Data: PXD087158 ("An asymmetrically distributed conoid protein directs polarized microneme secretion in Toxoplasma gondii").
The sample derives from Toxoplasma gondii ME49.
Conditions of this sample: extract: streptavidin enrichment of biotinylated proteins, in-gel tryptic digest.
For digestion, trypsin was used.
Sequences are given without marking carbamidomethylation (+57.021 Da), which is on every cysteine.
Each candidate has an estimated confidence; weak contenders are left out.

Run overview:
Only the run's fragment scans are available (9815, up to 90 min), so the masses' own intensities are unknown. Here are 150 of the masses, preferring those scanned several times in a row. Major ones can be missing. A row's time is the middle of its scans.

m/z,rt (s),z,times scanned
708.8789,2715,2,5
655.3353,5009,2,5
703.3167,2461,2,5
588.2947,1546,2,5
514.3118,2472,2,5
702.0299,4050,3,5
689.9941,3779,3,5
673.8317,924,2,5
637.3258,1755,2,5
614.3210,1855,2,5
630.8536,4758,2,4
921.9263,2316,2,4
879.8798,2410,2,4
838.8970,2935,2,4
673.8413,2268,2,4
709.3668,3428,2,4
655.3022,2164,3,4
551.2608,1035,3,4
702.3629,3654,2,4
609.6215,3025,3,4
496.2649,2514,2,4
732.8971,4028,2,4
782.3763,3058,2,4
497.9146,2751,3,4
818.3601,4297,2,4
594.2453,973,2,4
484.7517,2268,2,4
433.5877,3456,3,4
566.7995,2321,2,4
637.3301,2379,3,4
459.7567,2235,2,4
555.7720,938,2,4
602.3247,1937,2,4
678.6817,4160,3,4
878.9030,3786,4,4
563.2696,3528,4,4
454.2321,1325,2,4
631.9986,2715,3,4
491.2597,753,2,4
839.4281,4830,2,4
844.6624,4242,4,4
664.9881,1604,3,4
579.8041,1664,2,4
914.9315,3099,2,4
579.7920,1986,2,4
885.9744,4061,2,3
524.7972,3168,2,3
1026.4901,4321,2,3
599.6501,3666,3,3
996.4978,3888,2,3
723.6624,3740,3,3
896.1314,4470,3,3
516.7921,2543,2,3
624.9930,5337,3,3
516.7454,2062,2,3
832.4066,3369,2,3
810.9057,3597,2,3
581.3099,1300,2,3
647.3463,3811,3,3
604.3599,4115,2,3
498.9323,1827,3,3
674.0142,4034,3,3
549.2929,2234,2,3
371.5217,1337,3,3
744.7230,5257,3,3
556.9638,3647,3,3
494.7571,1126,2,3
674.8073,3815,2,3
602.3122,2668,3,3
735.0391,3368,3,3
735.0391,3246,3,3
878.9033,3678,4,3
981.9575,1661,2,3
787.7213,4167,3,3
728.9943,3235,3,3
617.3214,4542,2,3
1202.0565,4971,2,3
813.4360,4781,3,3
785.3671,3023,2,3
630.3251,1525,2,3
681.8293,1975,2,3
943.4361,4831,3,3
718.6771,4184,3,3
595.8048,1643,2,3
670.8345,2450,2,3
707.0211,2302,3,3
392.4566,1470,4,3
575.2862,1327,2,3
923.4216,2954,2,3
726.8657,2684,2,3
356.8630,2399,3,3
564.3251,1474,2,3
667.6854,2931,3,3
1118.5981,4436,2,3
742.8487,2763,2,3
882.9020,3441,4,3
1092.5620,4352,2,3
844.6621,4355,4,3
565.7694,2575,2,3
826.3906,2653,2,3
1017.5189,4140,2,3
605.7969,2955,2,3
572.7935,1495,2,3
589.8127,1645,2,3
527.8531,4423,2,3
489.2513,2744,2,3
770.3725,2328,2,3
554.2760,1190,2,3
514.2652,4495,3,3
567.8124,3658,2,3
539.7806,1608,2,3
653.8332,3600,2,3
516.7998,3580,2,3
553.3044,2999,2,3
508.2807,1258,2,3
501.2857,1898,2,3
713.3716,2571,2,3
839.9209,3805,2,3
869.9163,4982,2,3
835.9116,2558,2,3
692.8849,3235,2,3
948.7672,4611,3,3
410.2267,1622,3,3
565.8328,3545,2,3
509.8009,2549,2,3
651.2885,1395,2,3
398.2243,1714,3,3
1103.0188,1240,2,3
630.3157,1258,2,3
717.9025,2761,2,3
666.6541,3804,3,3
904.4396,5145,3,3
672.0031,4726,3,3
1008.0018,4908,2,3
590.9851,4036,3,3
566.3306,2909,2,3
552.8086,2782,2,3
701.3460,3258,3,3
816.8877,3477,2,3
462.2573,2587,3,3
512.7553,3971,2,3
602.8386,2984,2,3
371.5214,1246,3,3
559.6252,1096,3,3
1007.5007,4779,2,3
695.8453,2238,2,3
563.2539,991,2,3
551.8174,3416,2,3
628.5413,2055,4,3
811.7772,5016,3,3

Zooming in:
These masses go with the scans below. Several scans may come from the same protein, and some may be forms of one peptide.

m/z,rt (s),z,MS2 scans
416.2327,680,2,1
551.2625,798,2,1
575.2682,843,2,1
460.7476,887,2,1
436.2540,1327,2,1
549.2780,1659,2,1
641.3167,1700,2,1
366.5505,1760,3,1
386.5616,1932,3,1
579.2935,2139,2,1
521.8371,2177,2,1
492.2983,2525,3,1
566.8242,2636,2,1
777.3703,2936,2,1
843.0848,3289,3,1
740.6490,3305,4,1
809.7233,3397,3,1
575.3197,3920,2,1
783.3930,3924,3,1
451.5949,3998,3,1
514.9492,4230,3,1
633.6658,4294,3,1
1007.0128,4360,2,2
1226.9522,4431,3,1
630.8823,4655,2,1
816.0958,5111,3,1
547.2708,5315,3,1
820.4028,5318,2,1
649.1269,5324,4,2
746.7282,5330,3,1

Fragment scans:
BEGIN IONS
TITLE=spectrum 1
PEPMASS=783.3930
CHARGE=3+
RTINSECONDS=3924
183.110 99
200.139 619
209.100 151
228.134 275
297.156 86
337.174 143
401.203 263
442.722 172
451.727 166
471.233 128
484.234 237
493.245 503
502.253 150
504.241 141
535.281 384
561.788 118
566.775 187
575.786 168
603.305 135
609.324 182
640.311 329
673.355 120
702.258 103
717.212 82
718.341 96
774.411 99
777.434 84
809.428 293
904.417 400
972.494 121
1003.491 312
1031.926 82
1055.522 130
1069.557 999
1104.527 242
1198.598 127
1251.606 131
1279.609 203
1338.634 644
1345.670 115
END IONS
Peptide candidates: {"HAVLHDQTTFEPYSIFDSLK": "almost certain"}
Protein: 2-oxoglutarate dehydrogenase, mitochondrial (TGME49_244200, S8F732)
Peaks accounted for: y5 609.32 | y7 809.43 | y8 972.49 | y9 1069.56 | y9^2+ 535.28 | y10 1198.60 | y11 1345.67 | b2 209.10 | b6^2+ 337.17 | b7^2+ 401.20 | b8^2+ 451.73 | b9 1003.49 | b9^2+ 502.25 | b10^2+ 575.79 | b11 1279.61 | b11^2+ 640.31 | b8-H2O^2+ 442.72 | b9-H2O^2+ 493.25 | b10-H2O^2+ 566.78
Looks chimeric with: NISFTVWDVGGQDK, charge 2, m/z 783.38; its peaks: b2 228.13 | y5 504.24 | y6 603.31 | y7 718.34 | y8 904.42 | y10 1104.53 | y11 1251.61 | y12 1338.63

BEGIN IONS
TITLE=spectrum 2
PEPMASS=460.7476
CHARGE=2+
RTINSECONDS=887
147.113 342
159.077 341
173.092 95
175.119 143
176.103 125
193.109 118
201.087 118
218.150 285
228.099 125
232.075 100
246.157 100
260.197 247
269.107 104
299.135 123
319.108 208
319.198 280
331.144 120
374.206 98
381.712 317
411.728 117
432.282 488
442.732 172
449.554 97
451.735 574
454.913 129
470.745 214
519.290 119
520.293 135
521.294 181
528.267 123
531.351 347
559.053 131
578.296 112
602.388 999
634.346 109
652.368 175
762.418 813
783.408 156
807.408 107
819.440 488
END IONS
Peptide candidates: {"TGCAVLTAK": "almost certain"}
Protein: Cytidine and deoxycytidylate deaminase zinc-binding region domain-containing protein (TGME49_239630, S8F4Q6)
Peaks accounted for: y1 147.11 | y2 218.15 | y3 319.20 | y4 432.28 | y5 531.35 | y6 602.39 | y7 762.42 | y7^2+ 381.71 | y8 819.44 | b2 159.08 | b3 319.11 | internal TA 173.09 | internal CA 232.08 | internal CAV 331.14

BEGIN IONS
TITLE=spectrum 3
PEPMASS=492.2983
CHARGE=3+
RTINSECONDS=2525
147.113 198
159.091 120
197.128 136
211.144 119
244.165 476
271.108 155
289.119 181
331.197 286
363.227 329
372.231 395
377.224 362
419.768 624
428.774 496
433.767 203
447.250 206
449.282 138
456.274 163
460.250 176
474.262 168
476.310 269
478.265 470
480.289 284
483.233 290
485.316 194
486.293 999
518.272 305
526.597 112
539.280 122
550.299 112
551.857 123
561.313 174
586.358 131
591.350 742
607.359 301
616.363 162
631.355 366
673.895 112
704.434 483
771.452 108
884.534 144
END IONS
Peptide candidates: {"EFRKPLIIFSPK": "almost certain"}
Protein: 2-oxoglutarate dehydrogenase, mitochondrial (TGME49_244200, S8F732)
Peaks accounted for: y1 147.11 | y2 244.17 | y3 331.20 | y4 478.27 | y5 591.35 | y6 704.43 | y11^3+ 449.28 | b4 561.31 | b6 771.45 | b7 884.53 | b10^2+ 616.36 | y4-H2O 460.25 | b6-H2O^2+ 377.22 | b7-H2O^2+ 433.77 | b10-H2O^2+ 607.36 | precursor-H2O^3+ 486.29 | internal PL 211.14

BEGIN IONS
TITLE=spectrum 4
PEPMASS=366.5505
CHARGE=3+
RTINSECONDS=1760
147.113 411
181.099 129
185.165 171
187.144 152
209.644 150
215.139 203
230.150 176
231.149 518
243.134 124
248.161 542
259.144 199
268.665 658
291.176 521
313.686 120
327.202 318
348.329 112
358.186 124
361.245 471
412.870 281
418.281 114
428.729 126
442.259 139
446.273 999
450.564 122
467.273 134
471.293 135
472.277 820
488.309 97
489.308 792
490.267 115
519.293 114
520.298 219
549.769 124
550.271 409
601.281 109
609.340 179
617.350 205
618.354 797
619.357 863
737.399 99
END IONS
Peptide candidates: {"FKGLYQITK": "almost certain"}
Protein: Alba 1 (TGME49_221380, S8GTT2)
Peaks accounted for: y1 147.11 | y2 248.16 | y3 361.25 | y4 489.31 | b4 446.27 | b5 609.34 | b6 737.40 | y2-H2O 230.15 | y4-H2O 471.29 | y4-NH3 472.28 | y8-NH3^2+ 467.27 | b2-NH3 259.14 | a4 418.28 | internal IT-CO 187.14 | internal IT 215.14

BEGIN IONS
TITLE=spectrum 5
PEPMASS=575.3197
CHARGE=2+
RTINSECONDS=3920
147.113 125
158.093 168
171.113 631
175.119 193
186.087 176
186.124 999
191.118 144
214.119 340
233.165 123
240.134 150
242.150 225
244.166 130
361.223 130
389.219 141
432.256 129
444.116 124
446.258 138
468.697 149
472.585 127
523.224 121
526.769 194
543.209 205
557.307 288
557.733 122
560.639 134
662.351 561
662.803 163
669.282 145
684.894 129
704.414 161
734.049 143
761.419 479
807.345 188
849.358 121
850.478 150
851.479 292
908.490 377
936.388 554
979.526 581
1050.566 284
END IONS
Peptide candidates: {"VAAFVSWLEK": "almost certain"}
Protein: Heavy metal translocating P-type ATPase subfamily protein (TGME49_201150, S8F6K7)
Peaks accounted for: y1 147.11 | y5 662.35 | y6 761.42 | y7 908.49 | y8 979.53 | y9 1050.57 | b2 171.11 | b3 242.15 | b4 389.22 | b6-H2O 557.31 | a4 361.22

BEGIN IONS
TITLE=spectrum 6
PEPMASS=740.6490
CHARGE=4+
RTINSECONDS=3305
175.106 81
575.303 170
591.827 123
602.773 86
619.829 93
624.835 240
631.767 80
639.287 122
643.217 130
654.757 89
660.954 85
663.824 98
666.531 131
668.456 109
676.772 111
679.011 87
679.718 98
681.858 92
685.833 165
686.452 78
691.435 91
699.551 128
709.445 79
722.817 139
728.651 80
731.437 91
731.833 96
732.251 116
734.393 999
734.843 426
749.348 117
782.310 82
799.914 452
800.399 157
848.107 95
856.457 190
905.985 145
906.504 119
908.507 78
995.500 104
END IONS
Peptide candidates: {"SSIIQQHNLQVIMPSTPANTFHALRR": "about even"}
Protein: 2-oxoglutarate dehydrogenase, mitochondrial (TGME49_244200, S8F732), if the peptide is right
Peaks accounted for: y10^2+ 591.83 | y13^2+ 734.39 | y14^2+ 799.91 | y15^2+ 856.46 | y16^2+ 905.99 | b10^2+ 575.30 | b11^2+ 624.84

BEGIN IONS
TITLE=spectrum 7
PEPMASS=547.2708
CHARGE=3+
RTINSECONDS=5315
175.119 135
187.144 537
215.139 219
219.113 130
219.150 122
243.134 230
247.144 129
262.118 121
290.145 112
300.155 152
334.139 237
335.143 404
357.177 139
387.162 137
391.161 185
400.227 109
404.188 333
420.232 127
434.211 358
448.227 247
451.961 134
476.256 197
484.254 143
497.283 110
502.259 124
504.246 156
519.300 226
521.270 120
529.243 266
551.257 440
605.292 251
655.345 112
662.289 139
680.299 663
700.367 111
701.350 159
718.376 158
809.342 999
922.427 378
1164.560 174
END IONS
Peptide candidates: {"TIFNELLEEFNDR": "almost certain"}
Protein: Dynamin-related protein DRPB (DRPB, A0A125YT62)
Peaks accounted for: y1 175.12 | y2 290.15 | y3 404.19 | y4 551.26 | y5 680.30 | y6 809.34 | y7 922.43 | y9 1164.56 | b2 215.14 | b5 605.29 | b6 718.38 | y3-NH3 387.16 | y5-H2O 662.29 | b6-H2O 700.37 | b6-NH3 701.35 | a2 187.14 | internal EL 243.13 | internal FN 262.12 | internal NEL 357.18 | internal FNE 391.16 | internal IFNE 504.25

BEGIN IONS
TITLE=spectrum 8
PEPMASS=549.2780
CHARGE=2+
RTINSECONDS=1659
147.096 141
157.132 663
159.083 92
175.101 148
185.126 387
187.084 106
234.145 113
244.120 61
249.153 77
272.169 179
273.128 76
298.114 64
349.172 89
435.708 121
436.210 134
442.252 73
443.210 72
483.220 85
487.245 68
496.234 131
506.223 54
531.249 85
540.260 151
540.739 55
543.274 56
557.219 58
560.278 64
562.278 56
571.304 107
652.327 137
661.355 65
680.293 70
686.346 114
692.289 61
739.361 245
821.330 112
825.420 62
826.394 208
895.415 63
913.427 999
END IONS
Peptide candidates: {"ALSSSGVFDSK": "almost certain"}
Protein: Dynamin-related protein DRPB (DRPB, A0A125YT62)
Peaks accounted for: y2 234.15 | y3 349.17 | y4 496.23 | y6 652.33 | y7 739.36 | y8 826.39 | y9 913.43 | b2 185.13 | y9-H2O 895.42 | a2 157.13

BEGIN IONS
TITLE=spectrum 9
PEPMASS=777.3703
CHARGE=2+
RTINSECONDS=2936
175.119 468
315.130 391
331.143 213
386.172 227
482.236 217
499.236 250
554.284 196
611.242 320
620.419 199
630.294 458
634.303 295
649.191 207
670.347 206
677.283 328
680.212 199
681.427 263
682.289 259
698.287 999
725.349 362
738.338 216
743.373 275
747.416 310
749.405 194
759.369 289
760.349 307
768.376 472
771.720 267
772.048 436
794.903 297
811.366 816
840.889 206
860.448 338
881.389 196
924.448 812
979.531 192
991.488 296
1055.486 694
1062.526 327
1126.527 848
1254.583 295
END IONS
Peptide candidates: {"IGEGAAMLLSSSM(+15.99)DR": "almost certain"}
Protein: Pre-mRNA-processing factor 19 (TGME49_320210, A0A125YIX7)
Peaks accounted for: y1 175.12 | y5 611.24 | y6 698.29 | y7 811.37 | y8 924.45 | y9 1055.49 | y10 1126.53 | y12 1254.58 | b7 630.29 | b8 743.37 | y8-CH4SO 860.45 | y9-CH4SO 991.49 | y10-CH4SO 1062.53 | internal GEGA 315.13 | internal GAAM 331.14

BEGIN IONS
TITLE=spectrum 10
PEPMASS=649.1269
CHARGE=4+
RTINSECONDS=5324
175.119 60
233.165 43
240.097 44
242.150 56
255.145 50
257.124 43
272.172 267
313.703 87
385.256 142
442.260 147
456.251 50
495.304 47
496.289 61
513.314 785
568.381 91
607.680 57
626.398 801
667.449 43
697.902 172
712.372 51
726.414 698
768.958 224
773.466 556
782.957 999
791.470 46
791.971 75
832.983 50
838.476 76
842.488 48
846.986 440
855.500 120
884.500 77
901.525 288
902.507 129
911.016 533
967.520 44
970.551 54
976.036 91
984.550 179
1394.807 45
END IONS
Peptide candidates: {"KLINVVDELRDVGLQQFIQLPR": "almost certain"}
Protein: Dynamin-related protein DRPB (DRPB, A0A125YT62)
Peaks accounted for: y1 175.12 | y2 272.17 | y3 385.26 | y4 513.31 | y5 626.40 | y5^2+ 313.70 | y6 773.47 | y7 901.53 | b5 568.38 | b6 667.45 | b12 1394.81 | b12^2+ 697.90 | b13^2+ 726.41 | b14^2+ 782.96 | b15^2+ 846.99 | b16^2+ 911.02 | b16^3+ 607.68 | b17^2+ 984.55 | y2-NH3 255.15 | y4-H2O 495.30 | y4-NH3 496.29 | y7-NH3 884.50 | y14-H2O^2+ 832.98 | b15-NH3^2+ 838.48 | b16-NH3^2+ 902.51 | b17-NH3^2+ 976.04 | internal LQ 242.15 | internal QQ 257.12

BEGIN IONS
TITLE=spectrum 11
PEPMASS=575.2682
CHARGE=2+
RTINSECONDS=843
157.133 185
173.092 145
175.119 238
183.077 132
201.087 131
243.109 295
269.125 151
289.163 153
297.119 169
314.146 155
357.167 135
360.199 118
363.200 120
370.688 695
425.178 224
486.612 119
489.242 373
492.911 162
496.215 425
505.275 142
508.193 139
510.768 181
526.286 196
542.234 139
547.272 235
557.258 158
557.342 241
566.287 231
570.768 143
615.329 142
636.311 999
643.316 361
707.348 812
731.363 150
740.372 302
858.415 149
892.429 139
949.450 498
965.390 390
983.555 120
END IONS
Peptide candidates: {"EAGGQAFEANR": "almost certain"}
Protein: Tetratricopeptide repeat-containing protein (TGME49_216050, A0A125YPN9)
Peaks accounted for: y1 175.12 | y2 289.16 | y3 360.20 | y4 489.24 | y5 636.31 | y6 707.35 | y8 892.43 | y9 949.45 | b2 201.09 | b2-H2O 183.08 | b4-H2O 297.12 | b5-H2O 425.18 | b6-H2O 496.22 | a2 173.09 | internal GGQ 243.11 | internal AGGQ 314.15

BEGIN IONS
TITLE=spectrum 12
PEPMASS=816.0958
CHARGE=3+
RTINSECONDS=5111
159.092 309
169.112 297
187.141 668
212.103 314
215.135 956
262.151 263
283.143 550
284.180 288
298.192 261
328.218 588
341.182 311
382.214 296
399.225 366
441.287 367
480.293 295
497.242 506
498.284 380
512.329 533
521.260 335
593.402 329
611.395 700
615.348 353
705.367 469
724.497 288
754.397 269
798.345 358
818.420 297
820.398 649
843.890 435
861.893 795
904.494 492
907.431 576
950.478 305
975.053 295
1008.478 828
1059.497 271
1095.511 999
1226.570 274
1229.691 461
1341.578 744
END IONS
Peptide candidates: {"TIILAVIPANVDMSTSDALQMSR": "almost certain"}
Protein: Dynamin-related protein DRPB (DRPB, A0A125YT62)
Peaks accounted for: y2 262.15 | y6 705.37 | y7 820.40 | y8 907.43 | y9 1008.48 | y10 1095.51 | y12 1341.58 | y16^2+ 861.89 | b7 724.50 | b6-H2O 593.40

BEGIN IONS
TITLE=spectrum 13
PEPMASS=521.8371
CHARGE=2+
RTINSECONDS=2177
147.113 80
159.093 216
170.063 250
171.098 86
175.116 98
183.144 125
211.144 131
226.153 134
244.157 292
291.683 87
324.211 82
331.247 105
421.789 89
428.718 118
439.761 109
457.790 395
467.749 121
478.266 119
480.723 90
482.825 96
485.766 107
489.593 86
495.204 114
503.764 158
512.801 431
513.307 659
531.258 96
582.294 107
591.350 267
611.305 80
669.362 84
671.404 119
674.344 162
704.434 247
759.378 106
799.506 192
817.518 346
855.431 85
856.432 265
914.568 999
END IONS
Against scan 3, the neutral mass is about 432.21 Da lighter. Recurring here: that scan's y1, y4, y5 and y6.
Peptide candidates: {"KPLIIFSPK": "almost certain"}
Protein: 2-oxoglutarate dehydrogenase, mitochondrial (TGME49_244200, S8F732)
Peaks accounted for: y1 147.11 | y4 478.27 | y5 591.35 | y6 704.43 | y7 817.52 | y8 914.57 | y8^2+ 457.79 | b2 226.15 | b7 799.51

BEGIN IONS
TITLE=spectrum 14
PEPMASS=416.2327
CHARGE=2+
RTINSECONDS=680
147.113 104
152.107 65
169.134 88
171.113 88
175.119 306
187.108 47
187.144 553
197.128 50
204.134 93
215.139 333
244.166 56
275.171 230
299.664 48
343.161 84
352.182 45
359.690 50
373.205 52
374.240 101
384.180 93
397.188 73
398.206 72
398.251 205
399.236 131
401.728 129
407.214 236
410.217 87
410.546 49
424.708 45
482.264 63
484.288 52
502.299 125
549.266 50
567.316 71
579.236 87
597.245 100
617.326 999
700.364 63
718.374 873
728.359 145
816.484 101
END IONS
Peptide candidates: {"LTDQVAGK": "almost certain"}
Protein: Dynamin-related protein DRPB (DRPB, A0A125YT62)
Peaks accounted for: y1 147.11 | y2 204.13 | y3 275.17 | y4 374.24 | y5 502.30 | y6 617.33 | y7 718.37 | y7^2+ 359.69 | b2 215.14 | y2-NH3 187.11 | y7-H2O 700.36 | b2-H2O 197.13 | a2 187.14 | internal VA 171.11 | internal DQV 343.16

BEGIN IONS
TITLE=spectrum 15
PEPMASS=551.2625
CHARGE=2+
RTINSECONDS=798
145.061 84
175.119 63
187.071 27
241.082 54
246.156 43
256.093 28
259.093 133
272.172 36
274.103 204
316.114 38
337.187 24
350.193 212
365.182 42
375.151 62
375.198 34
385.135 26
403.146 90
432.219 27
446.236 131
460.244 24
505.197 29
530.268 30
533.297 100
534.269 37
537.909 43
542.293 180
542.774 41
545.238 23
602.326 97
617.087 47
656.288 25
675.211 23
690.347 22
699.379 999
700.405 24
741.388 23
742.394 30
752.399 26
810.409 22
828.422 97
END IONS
Peptide candidates: {"SGEEPGVAEAR": "almost certain"}
Protein: Transcription factor E(Y)2 (TGME49_212860, S8GRG7)
Peaks accounted for: y1 175.12 | y2 246.16 | y3 375.20 | y4 446.24 | y6 602.33 | y7 699.38 | y7^2+ 350.19 | y8 828.42 | b2 145.06 | b3 274.10 | b4 403.15 | b7 656.29 | y8-H2O 810.41 | b3-H2O 256.09 | b4-H2O 385.14 | a4 375.15 | internal GE 187.07 | internal EE-H2O 241.08 | internal EE 259.09 | internal GEE 316.11

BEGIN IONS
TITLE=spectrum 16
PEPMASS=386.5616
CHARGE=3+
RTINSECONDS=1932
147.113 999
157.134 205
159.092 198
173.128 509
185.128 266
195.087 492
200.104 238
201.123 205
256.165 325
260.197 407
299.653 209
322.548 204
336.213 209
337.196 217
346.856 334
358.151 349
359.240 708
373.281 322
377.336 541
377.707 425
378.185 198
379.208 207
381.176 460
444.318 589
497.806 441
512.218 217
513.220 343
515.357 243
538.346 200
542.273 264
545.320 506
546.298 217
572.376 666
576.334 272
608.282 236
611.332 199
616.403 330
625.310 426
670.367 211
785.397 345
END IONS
Peptide candidates: {"YGHLATAALLK": "almost certain"}
Protein: Tetratricopeptide repeat-containing protein (TGME49_216050, A0A125YPN9)
Peaks accounted for: y1 147.11 | y2 260.20 | y3 373.28 | y4 444.32 | y5 515.36 | y6 616.40 | y10^2+ 497.81 | b3 358.15 | b5 542.27 | b8 785.40 | b6-H2O 625.31 | internal AAL 256.17 | internal GHLA 379.21

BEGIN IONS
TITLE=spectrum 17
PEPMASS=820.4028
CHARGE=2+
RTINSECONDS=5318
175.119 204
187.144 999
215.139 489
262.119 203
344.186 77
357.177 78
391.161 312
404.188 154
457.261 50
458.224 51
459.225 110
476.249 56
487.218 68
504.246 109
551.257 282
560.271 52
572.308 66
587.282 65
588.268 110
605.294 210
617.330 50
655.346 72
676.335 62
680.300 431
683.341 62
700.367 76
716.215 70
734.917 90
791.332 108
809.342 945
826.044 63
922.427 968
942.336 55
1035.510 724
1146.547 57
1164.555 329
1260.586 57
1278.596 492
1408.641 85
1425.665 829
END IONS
The same neutral mass as scan 7, at another charge and at about the same time. Recurring here: that scan's b5, y1, y3, y4, y5, y6, y7 and y9.
Peptide candidates: {"TIFNELLEEFNDR": "almost certain"}
Protein: Dynamin-related protein DRPB (DRPB, A0A125YT62)
Peaks accounted for: y1 175.12 | y3 404.19 | y4 551.26 | y5 680.30 | y6 809.34 | y7 922.43 | y8 1035.51 | y9 1164.56 | y10 1278.60 | y11 1425.67 | b2 215.14 | b4 476.25 | b5 605.29 | y6-H2O 791.33 | y9-H2O 1146.55 | y10-H2O 1260.59 | y11-NH3 1408.64 | b4-NH3 459.23 | b5-H2O 587.28 | b5-NH3 588.27 | b6-H2O 700.37 | a2 187.14 | internal FN 262.12 | internal NEL 357.18 | internal FNE 391.16 | internal IFNE 504.25

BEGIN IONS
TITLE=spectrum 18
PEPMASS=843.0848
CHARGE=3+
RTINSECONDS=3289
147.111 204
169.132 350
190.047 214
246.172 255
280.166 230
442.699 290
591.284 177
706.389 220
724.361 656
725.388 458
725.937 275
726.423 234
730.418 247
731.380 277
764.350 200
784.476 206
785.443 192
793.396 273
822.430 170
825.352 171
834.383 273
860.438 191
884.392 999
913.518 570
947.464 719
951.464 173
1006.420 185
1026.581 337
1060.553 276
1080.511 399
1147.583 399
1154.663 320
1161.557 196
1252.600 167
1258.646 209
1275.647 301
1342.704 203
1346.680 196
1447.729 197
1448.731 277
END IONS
Peptide candidates: {"HLETSGVCPVTAQSLSEADLADVK": "highly likely"}
Protein: Pre-mRNA-processing factor 19 (TGME49_320210, A0A125YIX7)
Peaks accounted for: y1 147.11 | y8 860.44 | y9 947.46 | y10 1060.55 | y11 1147.58 | y12 1275.65 | y13 1346.68 | y14 1447.73 | y16^2+ 822.43 | b7 724.36 | b8 884.39 | b8^2+ 442.70 | b10 1080.51 | b11^2+ 591.28 | b12 1252.60 | y14 isotope 1448.73

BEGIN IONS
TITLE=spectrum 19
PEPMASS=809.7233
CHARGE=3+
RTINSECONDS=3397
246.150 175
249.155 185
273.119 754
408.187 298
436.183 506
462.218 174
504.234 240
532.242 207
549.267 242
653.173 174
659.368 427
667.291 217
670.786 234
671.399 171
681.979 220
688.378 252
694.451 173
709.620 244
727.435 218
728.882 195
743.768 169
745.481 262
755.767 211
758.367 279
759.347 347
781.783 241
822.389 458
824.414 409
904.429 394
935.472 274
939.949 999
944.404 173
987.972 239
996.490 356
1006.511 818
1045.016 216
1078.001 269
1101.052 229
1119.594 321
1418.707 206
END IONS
Peptide candidates: {"SGQYIACGATNNAIALYHFEAR": "highly likely"}
Protein: Pre-mRNA-processing factor 19 (TGME49_320210, A0A125YIX7)
Peaks accounted for: y6 822.39 | y7 935.47 | y8 1006.51 | y9 1119.59 | y12 1418.71 | y15^2+ 824.41 | y16^2+ 904.43 | y17^2+ 939.95 | y18^2+ 996.49 | b3 273.12 | b4 436.18 | b5 549.27 | y18-NH3^2+ 987.97 | b5-NH3 532.24 | a4 408.19

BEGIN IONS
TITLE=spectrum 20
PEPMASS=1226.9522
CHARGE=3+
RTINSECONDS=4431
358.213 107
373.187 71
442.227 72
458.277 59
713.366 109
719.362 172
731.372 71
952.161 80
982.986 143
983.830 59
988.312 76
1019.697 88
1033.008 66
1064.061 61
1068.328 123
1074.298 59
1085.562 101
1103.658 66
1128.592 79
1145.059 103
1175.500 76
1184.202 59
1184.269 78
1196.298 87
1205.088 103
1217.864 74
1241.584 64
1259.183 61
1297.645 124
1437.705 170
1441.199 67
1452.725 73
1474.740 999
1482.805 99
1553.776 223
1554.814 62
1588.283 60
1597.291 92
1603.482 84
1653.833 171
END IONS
Peptide candidates: {"GAPFISSAPGSLPAGASFVTPESLPVSPQQSVHDTSR": "about even"}
Protein: 2-oxoglutarate dehydrogenase, mitochondrial (TGME49_244200, S8F732), if the peptide is right
Peaks accounted for: y11 1241.58 | y13 1437.71 | y13^2+ 719.36 | y18^2+ 982.99 | y25^2+ 1297.65 | y29^2+ 1474.74 | y31^2+ 1553.78 | y32^2+ 1597.29 | y33^2+ 1653.83 | y35^3+ 1184.27 | b4 373.19 | b8 731.37 | b12 1085.56 | y23-NH3^2+ 1205.09 | y32-H2O^2+ 1588.28 | b8-H2O 713.37 | internal PFI 358.21

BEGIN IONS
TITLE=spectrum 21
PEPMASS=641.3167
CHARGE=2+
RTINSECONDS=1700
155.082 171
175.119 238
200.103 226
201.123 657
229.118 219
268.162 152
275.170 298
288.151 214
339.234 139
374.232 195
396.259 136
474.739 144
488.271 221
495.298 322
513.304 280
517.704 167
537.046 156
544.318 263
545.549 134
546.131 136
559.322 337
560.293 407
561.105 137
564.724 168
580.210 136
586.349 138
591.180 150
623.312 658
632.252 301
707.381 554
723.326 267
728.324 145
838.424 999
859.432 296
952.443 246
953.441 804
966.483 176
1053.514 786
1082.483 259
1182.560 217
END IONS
Peptide candidates: {"VESQMYQQLR": "almost certain"}
Protein: Dynamin-related protein DRPB (DRPB, A0A125YT62)
Peaks accounted for: y1 175.12 | y4 544.32 | y5 707.38 | y6 838.42 | y7 966.48 | y8 1053.51 | y9 1182.56 | b2 229.12 | a2 201.12

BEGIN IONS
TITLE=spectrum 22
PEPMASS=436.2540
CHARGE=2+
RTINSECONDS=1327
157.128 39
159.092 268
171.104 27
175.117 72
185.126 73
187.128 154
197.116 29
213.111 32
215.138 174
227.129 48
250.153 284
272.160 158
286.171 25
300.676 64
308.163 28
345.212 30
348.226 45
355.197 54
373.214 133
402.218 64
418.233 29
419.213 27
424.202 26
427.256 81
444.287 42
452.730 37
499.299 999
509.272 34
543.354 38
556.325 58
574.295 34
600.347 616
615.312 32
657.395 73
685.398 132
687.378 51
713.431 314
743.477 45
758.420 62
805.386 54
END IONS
Peptide candidates: {"SVSVAGVPR": "about even", "IAIVNADR": "less likely"}
Another sequence also explains some of the peaks.
Protein: Uncharacterized protein (TGME49_248740, S8G0I2), if the peptide is right
Peaks accounted for, assuming the first: y1 175.12 | y5 499.30 | y5^2+ 250.15 | y7 685.40 | b4 373.21 | b7 600.35 | b4-H2O 355.20 | a4 345.21 | precursor-H2O^2+ 427.26

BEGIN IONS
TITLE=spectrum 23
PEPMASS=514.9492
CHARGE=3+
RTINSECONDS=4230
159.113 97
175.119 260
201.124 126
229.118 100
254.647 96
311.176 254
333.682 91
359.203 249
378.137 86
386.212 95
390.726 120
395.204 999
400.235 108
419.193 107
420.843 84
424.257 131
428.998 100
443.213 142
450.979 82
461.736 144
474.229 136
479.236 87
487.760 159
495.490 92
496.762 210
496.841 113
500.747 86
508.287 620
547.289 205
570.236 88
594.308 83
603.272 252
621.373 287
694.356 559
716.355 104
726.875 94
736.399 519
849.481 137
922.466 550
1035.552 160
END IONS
Peptide candidates: {"FKGDVFIDLIGYR": "almost certain"}
Protein: 2-oxoglutarate dehydrogenase, mitochondrial (TGME49_244200, S8F732)
Peaks accounted for: y1 175.12 | y3 395.20 | y4 508.29 | y4^2+ 254.65 | y5 621.37 | y6 736.40 | y7 849.48 | b5 547.29 | b6 694.36 | b8 922.47 | b8^2+ 461.74 | b9 1035.55 | internal ID-CO 201.12 | internal ID 229.12 | internal GDVF 419.19

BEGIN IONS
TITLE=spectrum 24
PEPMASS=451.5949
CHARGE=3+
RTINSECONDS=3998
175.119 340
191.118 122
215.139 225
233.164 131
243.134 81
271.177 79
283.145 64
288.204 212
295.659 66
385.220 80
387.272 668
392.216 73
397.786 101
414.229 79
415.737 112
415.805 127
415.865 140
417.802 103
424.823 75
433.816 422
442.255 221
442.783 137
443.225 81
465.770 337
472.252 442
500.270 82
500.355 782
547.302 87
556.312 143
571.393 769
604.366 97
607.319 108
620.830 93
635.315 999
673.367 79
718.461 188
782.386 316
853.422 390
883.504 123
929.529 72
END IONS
Peptide candidates: {"RLDSYFALVLR": "almost certain"}
Protein: Dynamin-related protein DRPB (DRPB, A0A125YT62)
Peaks accounted for: y1 175.12 | y2 288.20 | y3 387.27 | y4 500.36 | y5 571.39 | y6 718.46 | b3 385.22 | b4 472.25 | b5 635.32 | b6 782.39 | b7 853.42 | y2-NH3 271.18 | a5 607.32

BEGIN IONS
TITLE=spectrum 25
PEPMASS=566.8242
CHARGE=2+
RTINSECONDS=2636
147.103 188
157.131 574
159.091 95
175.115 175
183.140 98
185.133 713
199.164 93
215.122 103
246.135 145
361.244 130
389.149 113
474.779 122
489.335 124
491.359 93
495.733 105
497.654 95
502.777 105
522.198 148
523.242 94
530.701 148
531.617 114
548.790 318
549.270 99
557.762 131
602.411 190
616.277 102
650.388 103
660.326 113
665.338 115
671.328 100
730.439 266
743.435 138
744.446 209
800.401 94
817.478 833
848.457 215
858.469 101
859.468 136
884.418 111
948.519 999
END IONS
Peptide candidates: {"ALMSQLQTLK": "highly likely"}
Protein: Dynamin-related protein DRPB (DRPB, A0A125YT62)
Peaks accounted for: y3 361.24 | y6 730.44 | y7 817.48 | y8 948.52 | a2 157.13

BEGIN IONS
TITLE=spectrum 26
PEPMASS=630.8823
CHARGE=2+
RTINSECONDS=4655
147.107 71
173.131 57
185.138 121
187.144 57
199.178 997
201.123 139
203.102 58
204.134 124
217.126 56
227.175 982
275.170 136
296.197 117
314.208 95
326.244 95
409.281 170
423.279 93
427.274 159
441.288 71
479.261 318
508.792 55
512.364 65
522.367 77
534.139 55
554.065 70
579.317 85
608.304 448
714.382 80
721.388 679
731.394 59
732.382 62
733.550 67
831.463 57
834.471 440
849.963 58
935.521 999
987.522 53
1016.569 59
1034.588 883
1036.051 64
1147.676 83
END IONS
Peptide candidates: {"LLVTLIEGFAGK": "almost certain"}
Protein: Transcription factor E(Y)2 (TGME49_212860, S8GRG7)
Peaks accounted for: y2 204.13 | y3 275.17 | y5 479.26 | y6 608.30 | y7 721.39 | y8 834.47 | y9 935.52 | y10 1034.59 | y11 1147.68 | b2 227.18 | b3 326.24 | y10-H2O 1016.57 | y10-H2O^2+ 508.79 | b4-H2O 409.28 | b5-H2O 522.37 | a2 199.18 | internal VT 201.12 | internal LVT-H2O 296.20 | internal LVT 314.21

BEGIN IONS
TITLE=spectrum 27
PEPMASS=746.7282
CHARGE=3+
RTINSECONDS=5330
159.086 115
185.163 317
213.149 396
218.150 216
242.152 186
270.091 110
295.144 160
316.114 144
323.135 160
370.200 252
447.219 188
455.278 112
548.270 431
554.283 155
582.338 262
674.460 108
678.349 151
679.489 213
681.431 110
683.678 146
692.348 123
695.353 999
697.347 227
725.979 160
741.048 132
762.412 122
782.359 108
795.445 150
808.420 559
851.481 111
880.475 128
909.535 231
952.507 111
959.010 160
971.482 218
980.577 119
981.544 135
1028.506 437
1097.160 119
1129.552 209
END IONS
Peptide candidates: {"VILQQIVDAETGYLFTNDAK": "highly likely"}
Protein: Dynamin-related protein DRPB (DRPB, A0A125YT62)
Peaks accounted for: y2 218.15 | y4 447.22 | y5 548.27 | y7 808.42 | y8 971.48 | y9 1028.51 | y10 1129.55 | b8 909.54 | b9 980.58 | a2 185.16 | precursor-NH3^3+ 741.05 | internal DAE 316.11

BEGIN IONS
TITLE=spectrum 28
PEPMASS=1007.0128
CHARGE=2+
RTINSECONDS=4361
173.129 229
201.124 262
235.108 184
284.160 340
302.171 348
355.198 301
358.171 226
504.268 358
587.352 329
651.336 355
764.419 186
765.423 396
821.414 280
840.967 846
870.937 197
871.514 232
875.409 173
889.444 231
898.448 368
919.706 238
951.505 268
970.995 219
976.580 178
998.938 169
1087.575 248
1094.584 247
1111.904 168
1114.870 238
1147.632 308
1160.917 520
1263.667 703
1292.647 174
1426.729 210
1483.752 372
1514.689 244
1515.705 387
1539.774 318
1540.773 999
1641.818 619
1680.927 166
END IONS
Peptide candidates: {"TVTATGGYDGNVILFDLEK": "highly likely"}
Protein: Pre-mRNA-processing factor 19 (TGME49_320210, A0A125YIX7)
Peaks accounted for: y4 504.27 | y5 651.34 | y6 764.42 | y8 976.58 | y10 1147.63 | y14 1539.77 | b2 201.12 | b3 302.17 | y17-NH3^2+ 898.45 | b3-H2O 284.16 | b4-H2O 355.20 | a2 173.13

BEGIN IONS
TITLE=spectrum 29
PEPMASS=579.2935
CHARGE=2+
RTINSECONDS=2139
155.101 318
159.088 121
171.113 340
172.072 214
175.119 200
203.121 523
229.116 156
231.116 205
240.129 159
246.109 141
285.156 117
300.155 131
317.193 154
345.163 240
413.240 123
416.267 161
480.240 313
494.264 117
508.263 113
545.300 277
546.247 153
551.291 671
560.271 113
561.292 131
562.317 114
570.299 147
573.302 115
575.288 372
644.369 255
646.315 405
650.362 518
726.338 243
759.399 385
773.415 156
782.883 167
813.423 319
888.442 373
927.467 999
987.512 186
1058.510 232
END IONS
Peptide candidates: {"VMNYVAYAAR": "almost certain"}
Protein: Alba 1 (TGME49_221380, S8GTT2)
Peaks accounted for: y1 175.12 | y3 317.19 | y5 551.29 | y6 650.36 | y7 813.42 | y8 927.47 | y9 1058.51 | b2 231.12 | a2 203.12
Looks chimeric with: GNLCEKEMEVEQLR, charge 3, m/z 578.94; its peaks: b2 172.07 | b3 285.16 | y4 545.30 | y5 644.37 | y6 773.42

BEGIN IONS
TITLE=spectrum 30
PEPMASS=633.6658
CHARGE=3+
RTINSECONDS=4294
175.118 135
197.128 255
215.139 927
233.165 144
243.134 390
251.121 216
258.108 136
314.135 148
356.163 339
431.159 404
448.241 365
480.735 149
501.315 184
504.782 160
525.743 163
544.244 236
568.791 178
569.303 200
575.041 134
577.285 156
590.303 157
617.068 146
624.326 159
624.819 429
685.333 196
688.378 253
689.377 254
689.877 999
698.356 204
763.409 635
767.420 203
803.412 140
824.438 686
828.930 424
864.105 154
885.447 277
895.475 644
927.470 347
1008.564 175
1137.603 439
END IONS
Peptide candidates: {"EIMFLQELAGHENIVR": "almost certain"}
Protein: Mitogen-activated protein kinase (TGME49_233010, S8GK09)
Peaks accounted for: y1 175.12 | y4 501.32 | y6 767.42 | y7 824.44 | y8 895.48 | y8^2+ 448.24 | y9 1008.56 | y9^2+ 504.78 | y10 1137.60 | y10^2+ 569.30 | y12^2+ 689.88 | y13^2+ 763.41 | y14^2+ 828.93 | b2 243.13 | y11-H2O^2+ 624.33 | y11-NH3^2+ 624.82 | b3-H2O 356.16 | a2 215.14 | internal QE 258.11

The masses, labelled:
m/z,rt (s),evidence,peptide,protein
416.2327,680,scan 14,LTDQVAGK,DRPB
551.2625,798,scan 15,SGEEPGVAEAR,Transcription factor E(Y)2 (S8GRG7)
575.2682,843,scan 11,EAGGQAFEANR,Tetratricopeptide repeat-containing protein (A0A125YPN9)
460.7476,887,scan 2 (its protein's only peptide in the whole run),TGCAVLTAK,Cytidine and deoxycytidylate deaminase zinc-binding region domain-containing protein (S8F4Q6) (rests on one peptide)
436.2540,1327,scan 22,SVSVAGVPR (only a guess),"Uncharacterized protein (S8G0I2), if the peptide is right"
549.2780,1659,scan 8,ALSSSGVFDSK,DRPB
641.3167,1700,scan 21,VESQMYQQLR,DRPB
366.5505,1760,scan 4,FKGLYQITK,Alba 1 (S8GTT2)
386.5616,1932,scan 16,YGHLATAALLK,Tetratricopeptide repeat-containing protein (A0A125YPN9)
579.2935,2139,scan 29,VMNYVAYAAR,Alba 1 (S8GTT2)
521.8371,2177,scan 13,KPLIIFSPK,"2-oxoglutarate dehydrogenase, mitochondrial (S8F732)"
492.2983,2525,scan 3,EFRKPLIIFSPK,"2-oxoglutarate dehydrogenase, mitochondrial (S8F732)"
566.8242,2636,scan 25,ALMSQLQTLK,DRPB
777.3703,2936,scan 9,IGEGAAMLLSSSM(+15.99)DR,Pre-mRNA-processing factor 19 (A0A125YIX7)
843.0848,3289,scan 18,HLETSGVCPVTAQSLSEADLADVK,Pre-mRNA-processing factor 19 (A0A125YIX7)
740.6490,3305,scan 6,SSIIQQHNLQVIMPSTPANTFHALRR (uncertain),"2-oxoglutarate dehydrogenase, mitochondrial (S8F732), if the peptide is right"
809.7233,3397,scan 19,SGQYIACGATNNAIALYHFEAR,Pre-mRNA-processing factor 19 (A0A125YIX7)
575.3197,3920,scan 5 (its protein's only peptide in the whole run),VAAFVSWLEK,Heavy metal translocating P-type ATPase subfamily protein (S8F6K7) (rests on one peptide)
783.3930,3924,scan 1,HAVLHDQTTFEPYSIFDSLK,"2-oxoglutarate dehydrogenase, mitochondrial (S8F732)"
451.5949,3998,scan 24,RLDSYFALVLR,DRPB
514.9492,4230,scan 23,FKGDVFIDLIGYR,"2-oxoglutarate dehydrogenase, mitochondrial (S8F732)"
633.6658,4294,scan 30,EIMFLQELAGHENIVR,Mitogen-activated protein kinase (S8GK09)
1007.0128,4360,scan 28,TVTATGGYDGNVILFDLEK,Pre-mRNA-processing factor 19 (A0A125YIX7)
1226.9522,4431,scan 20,GAPFISSAPGSLPAGASFVTPESLPVSPQQSVHDTSR (uncertain),"2-oxoglutarate dehydrogenase, mitochondrial (S8F732), if the peptide is right"
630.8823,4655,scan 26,LLVTLIEGFAGK,Transcription factor E(Y)2 (S8GRG7)
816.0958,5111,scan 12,TIILAVIPANVDMSTSDALQMSR,DRPB
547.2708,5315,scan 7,TIFNELLEEFNDR,DRPB
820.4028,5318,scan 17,TIFNELLEEFNDR,DRPB
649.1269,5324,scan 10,KLINVVDELRDVGLQQFIQLPR,DRPB
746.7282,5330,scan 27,VILQQIVDAETGYLFTNDAK,DRPB

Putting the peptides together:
- Scans 1, 3, 13 and 23: 4 peptides of 2-oxoglutarate dehydrogenase, mitochondrial (TGME49_244200, S8F732). These scans cover residues 569-581, 758-777 and 921-932 of its 1116 residues. Scans 6 and 20 may belong here too.
- Scans 4 and 29: 2 peptides of Alba 1 (TGME49_221380, S8GTT2). These scans cover residues 27-36 and 69-77 of its 247 residues.
- Scans 7, 8, 10, 12, 14, 17, 21, 24, 25 and 27: 9 peptides of Dynamin-related protein DRPB (DRPB, A0A125YT62). These scans cover residues 31-62, 140-147, 207-229, 409-421, 518-537, 632-642, 694-703 and 824-834 of its 860 residues.
- Scans 9, 18, 19 and 28: 4 peptides of Pre-mRNA-processing factor 19 (TGME49_320210, A0A125YIX7). These scans cover residues 34-57, 225-243, 446-467 and 488-502 of its 515 residues.
- Scans 11 and 16: 2 peptides of Tetratricopeptide repeat-containing protein (TGME49_216050, A0A125YPN9). These scans cover residues 19-29 and 346-356 of its 560 residues.
- Scans 15 and 26: 2 peptides of Transcription factor E(Y)2 (TGME49_212860, S8GRG7). These scans cover residues 230-240 and 318-329 of its 972 residues.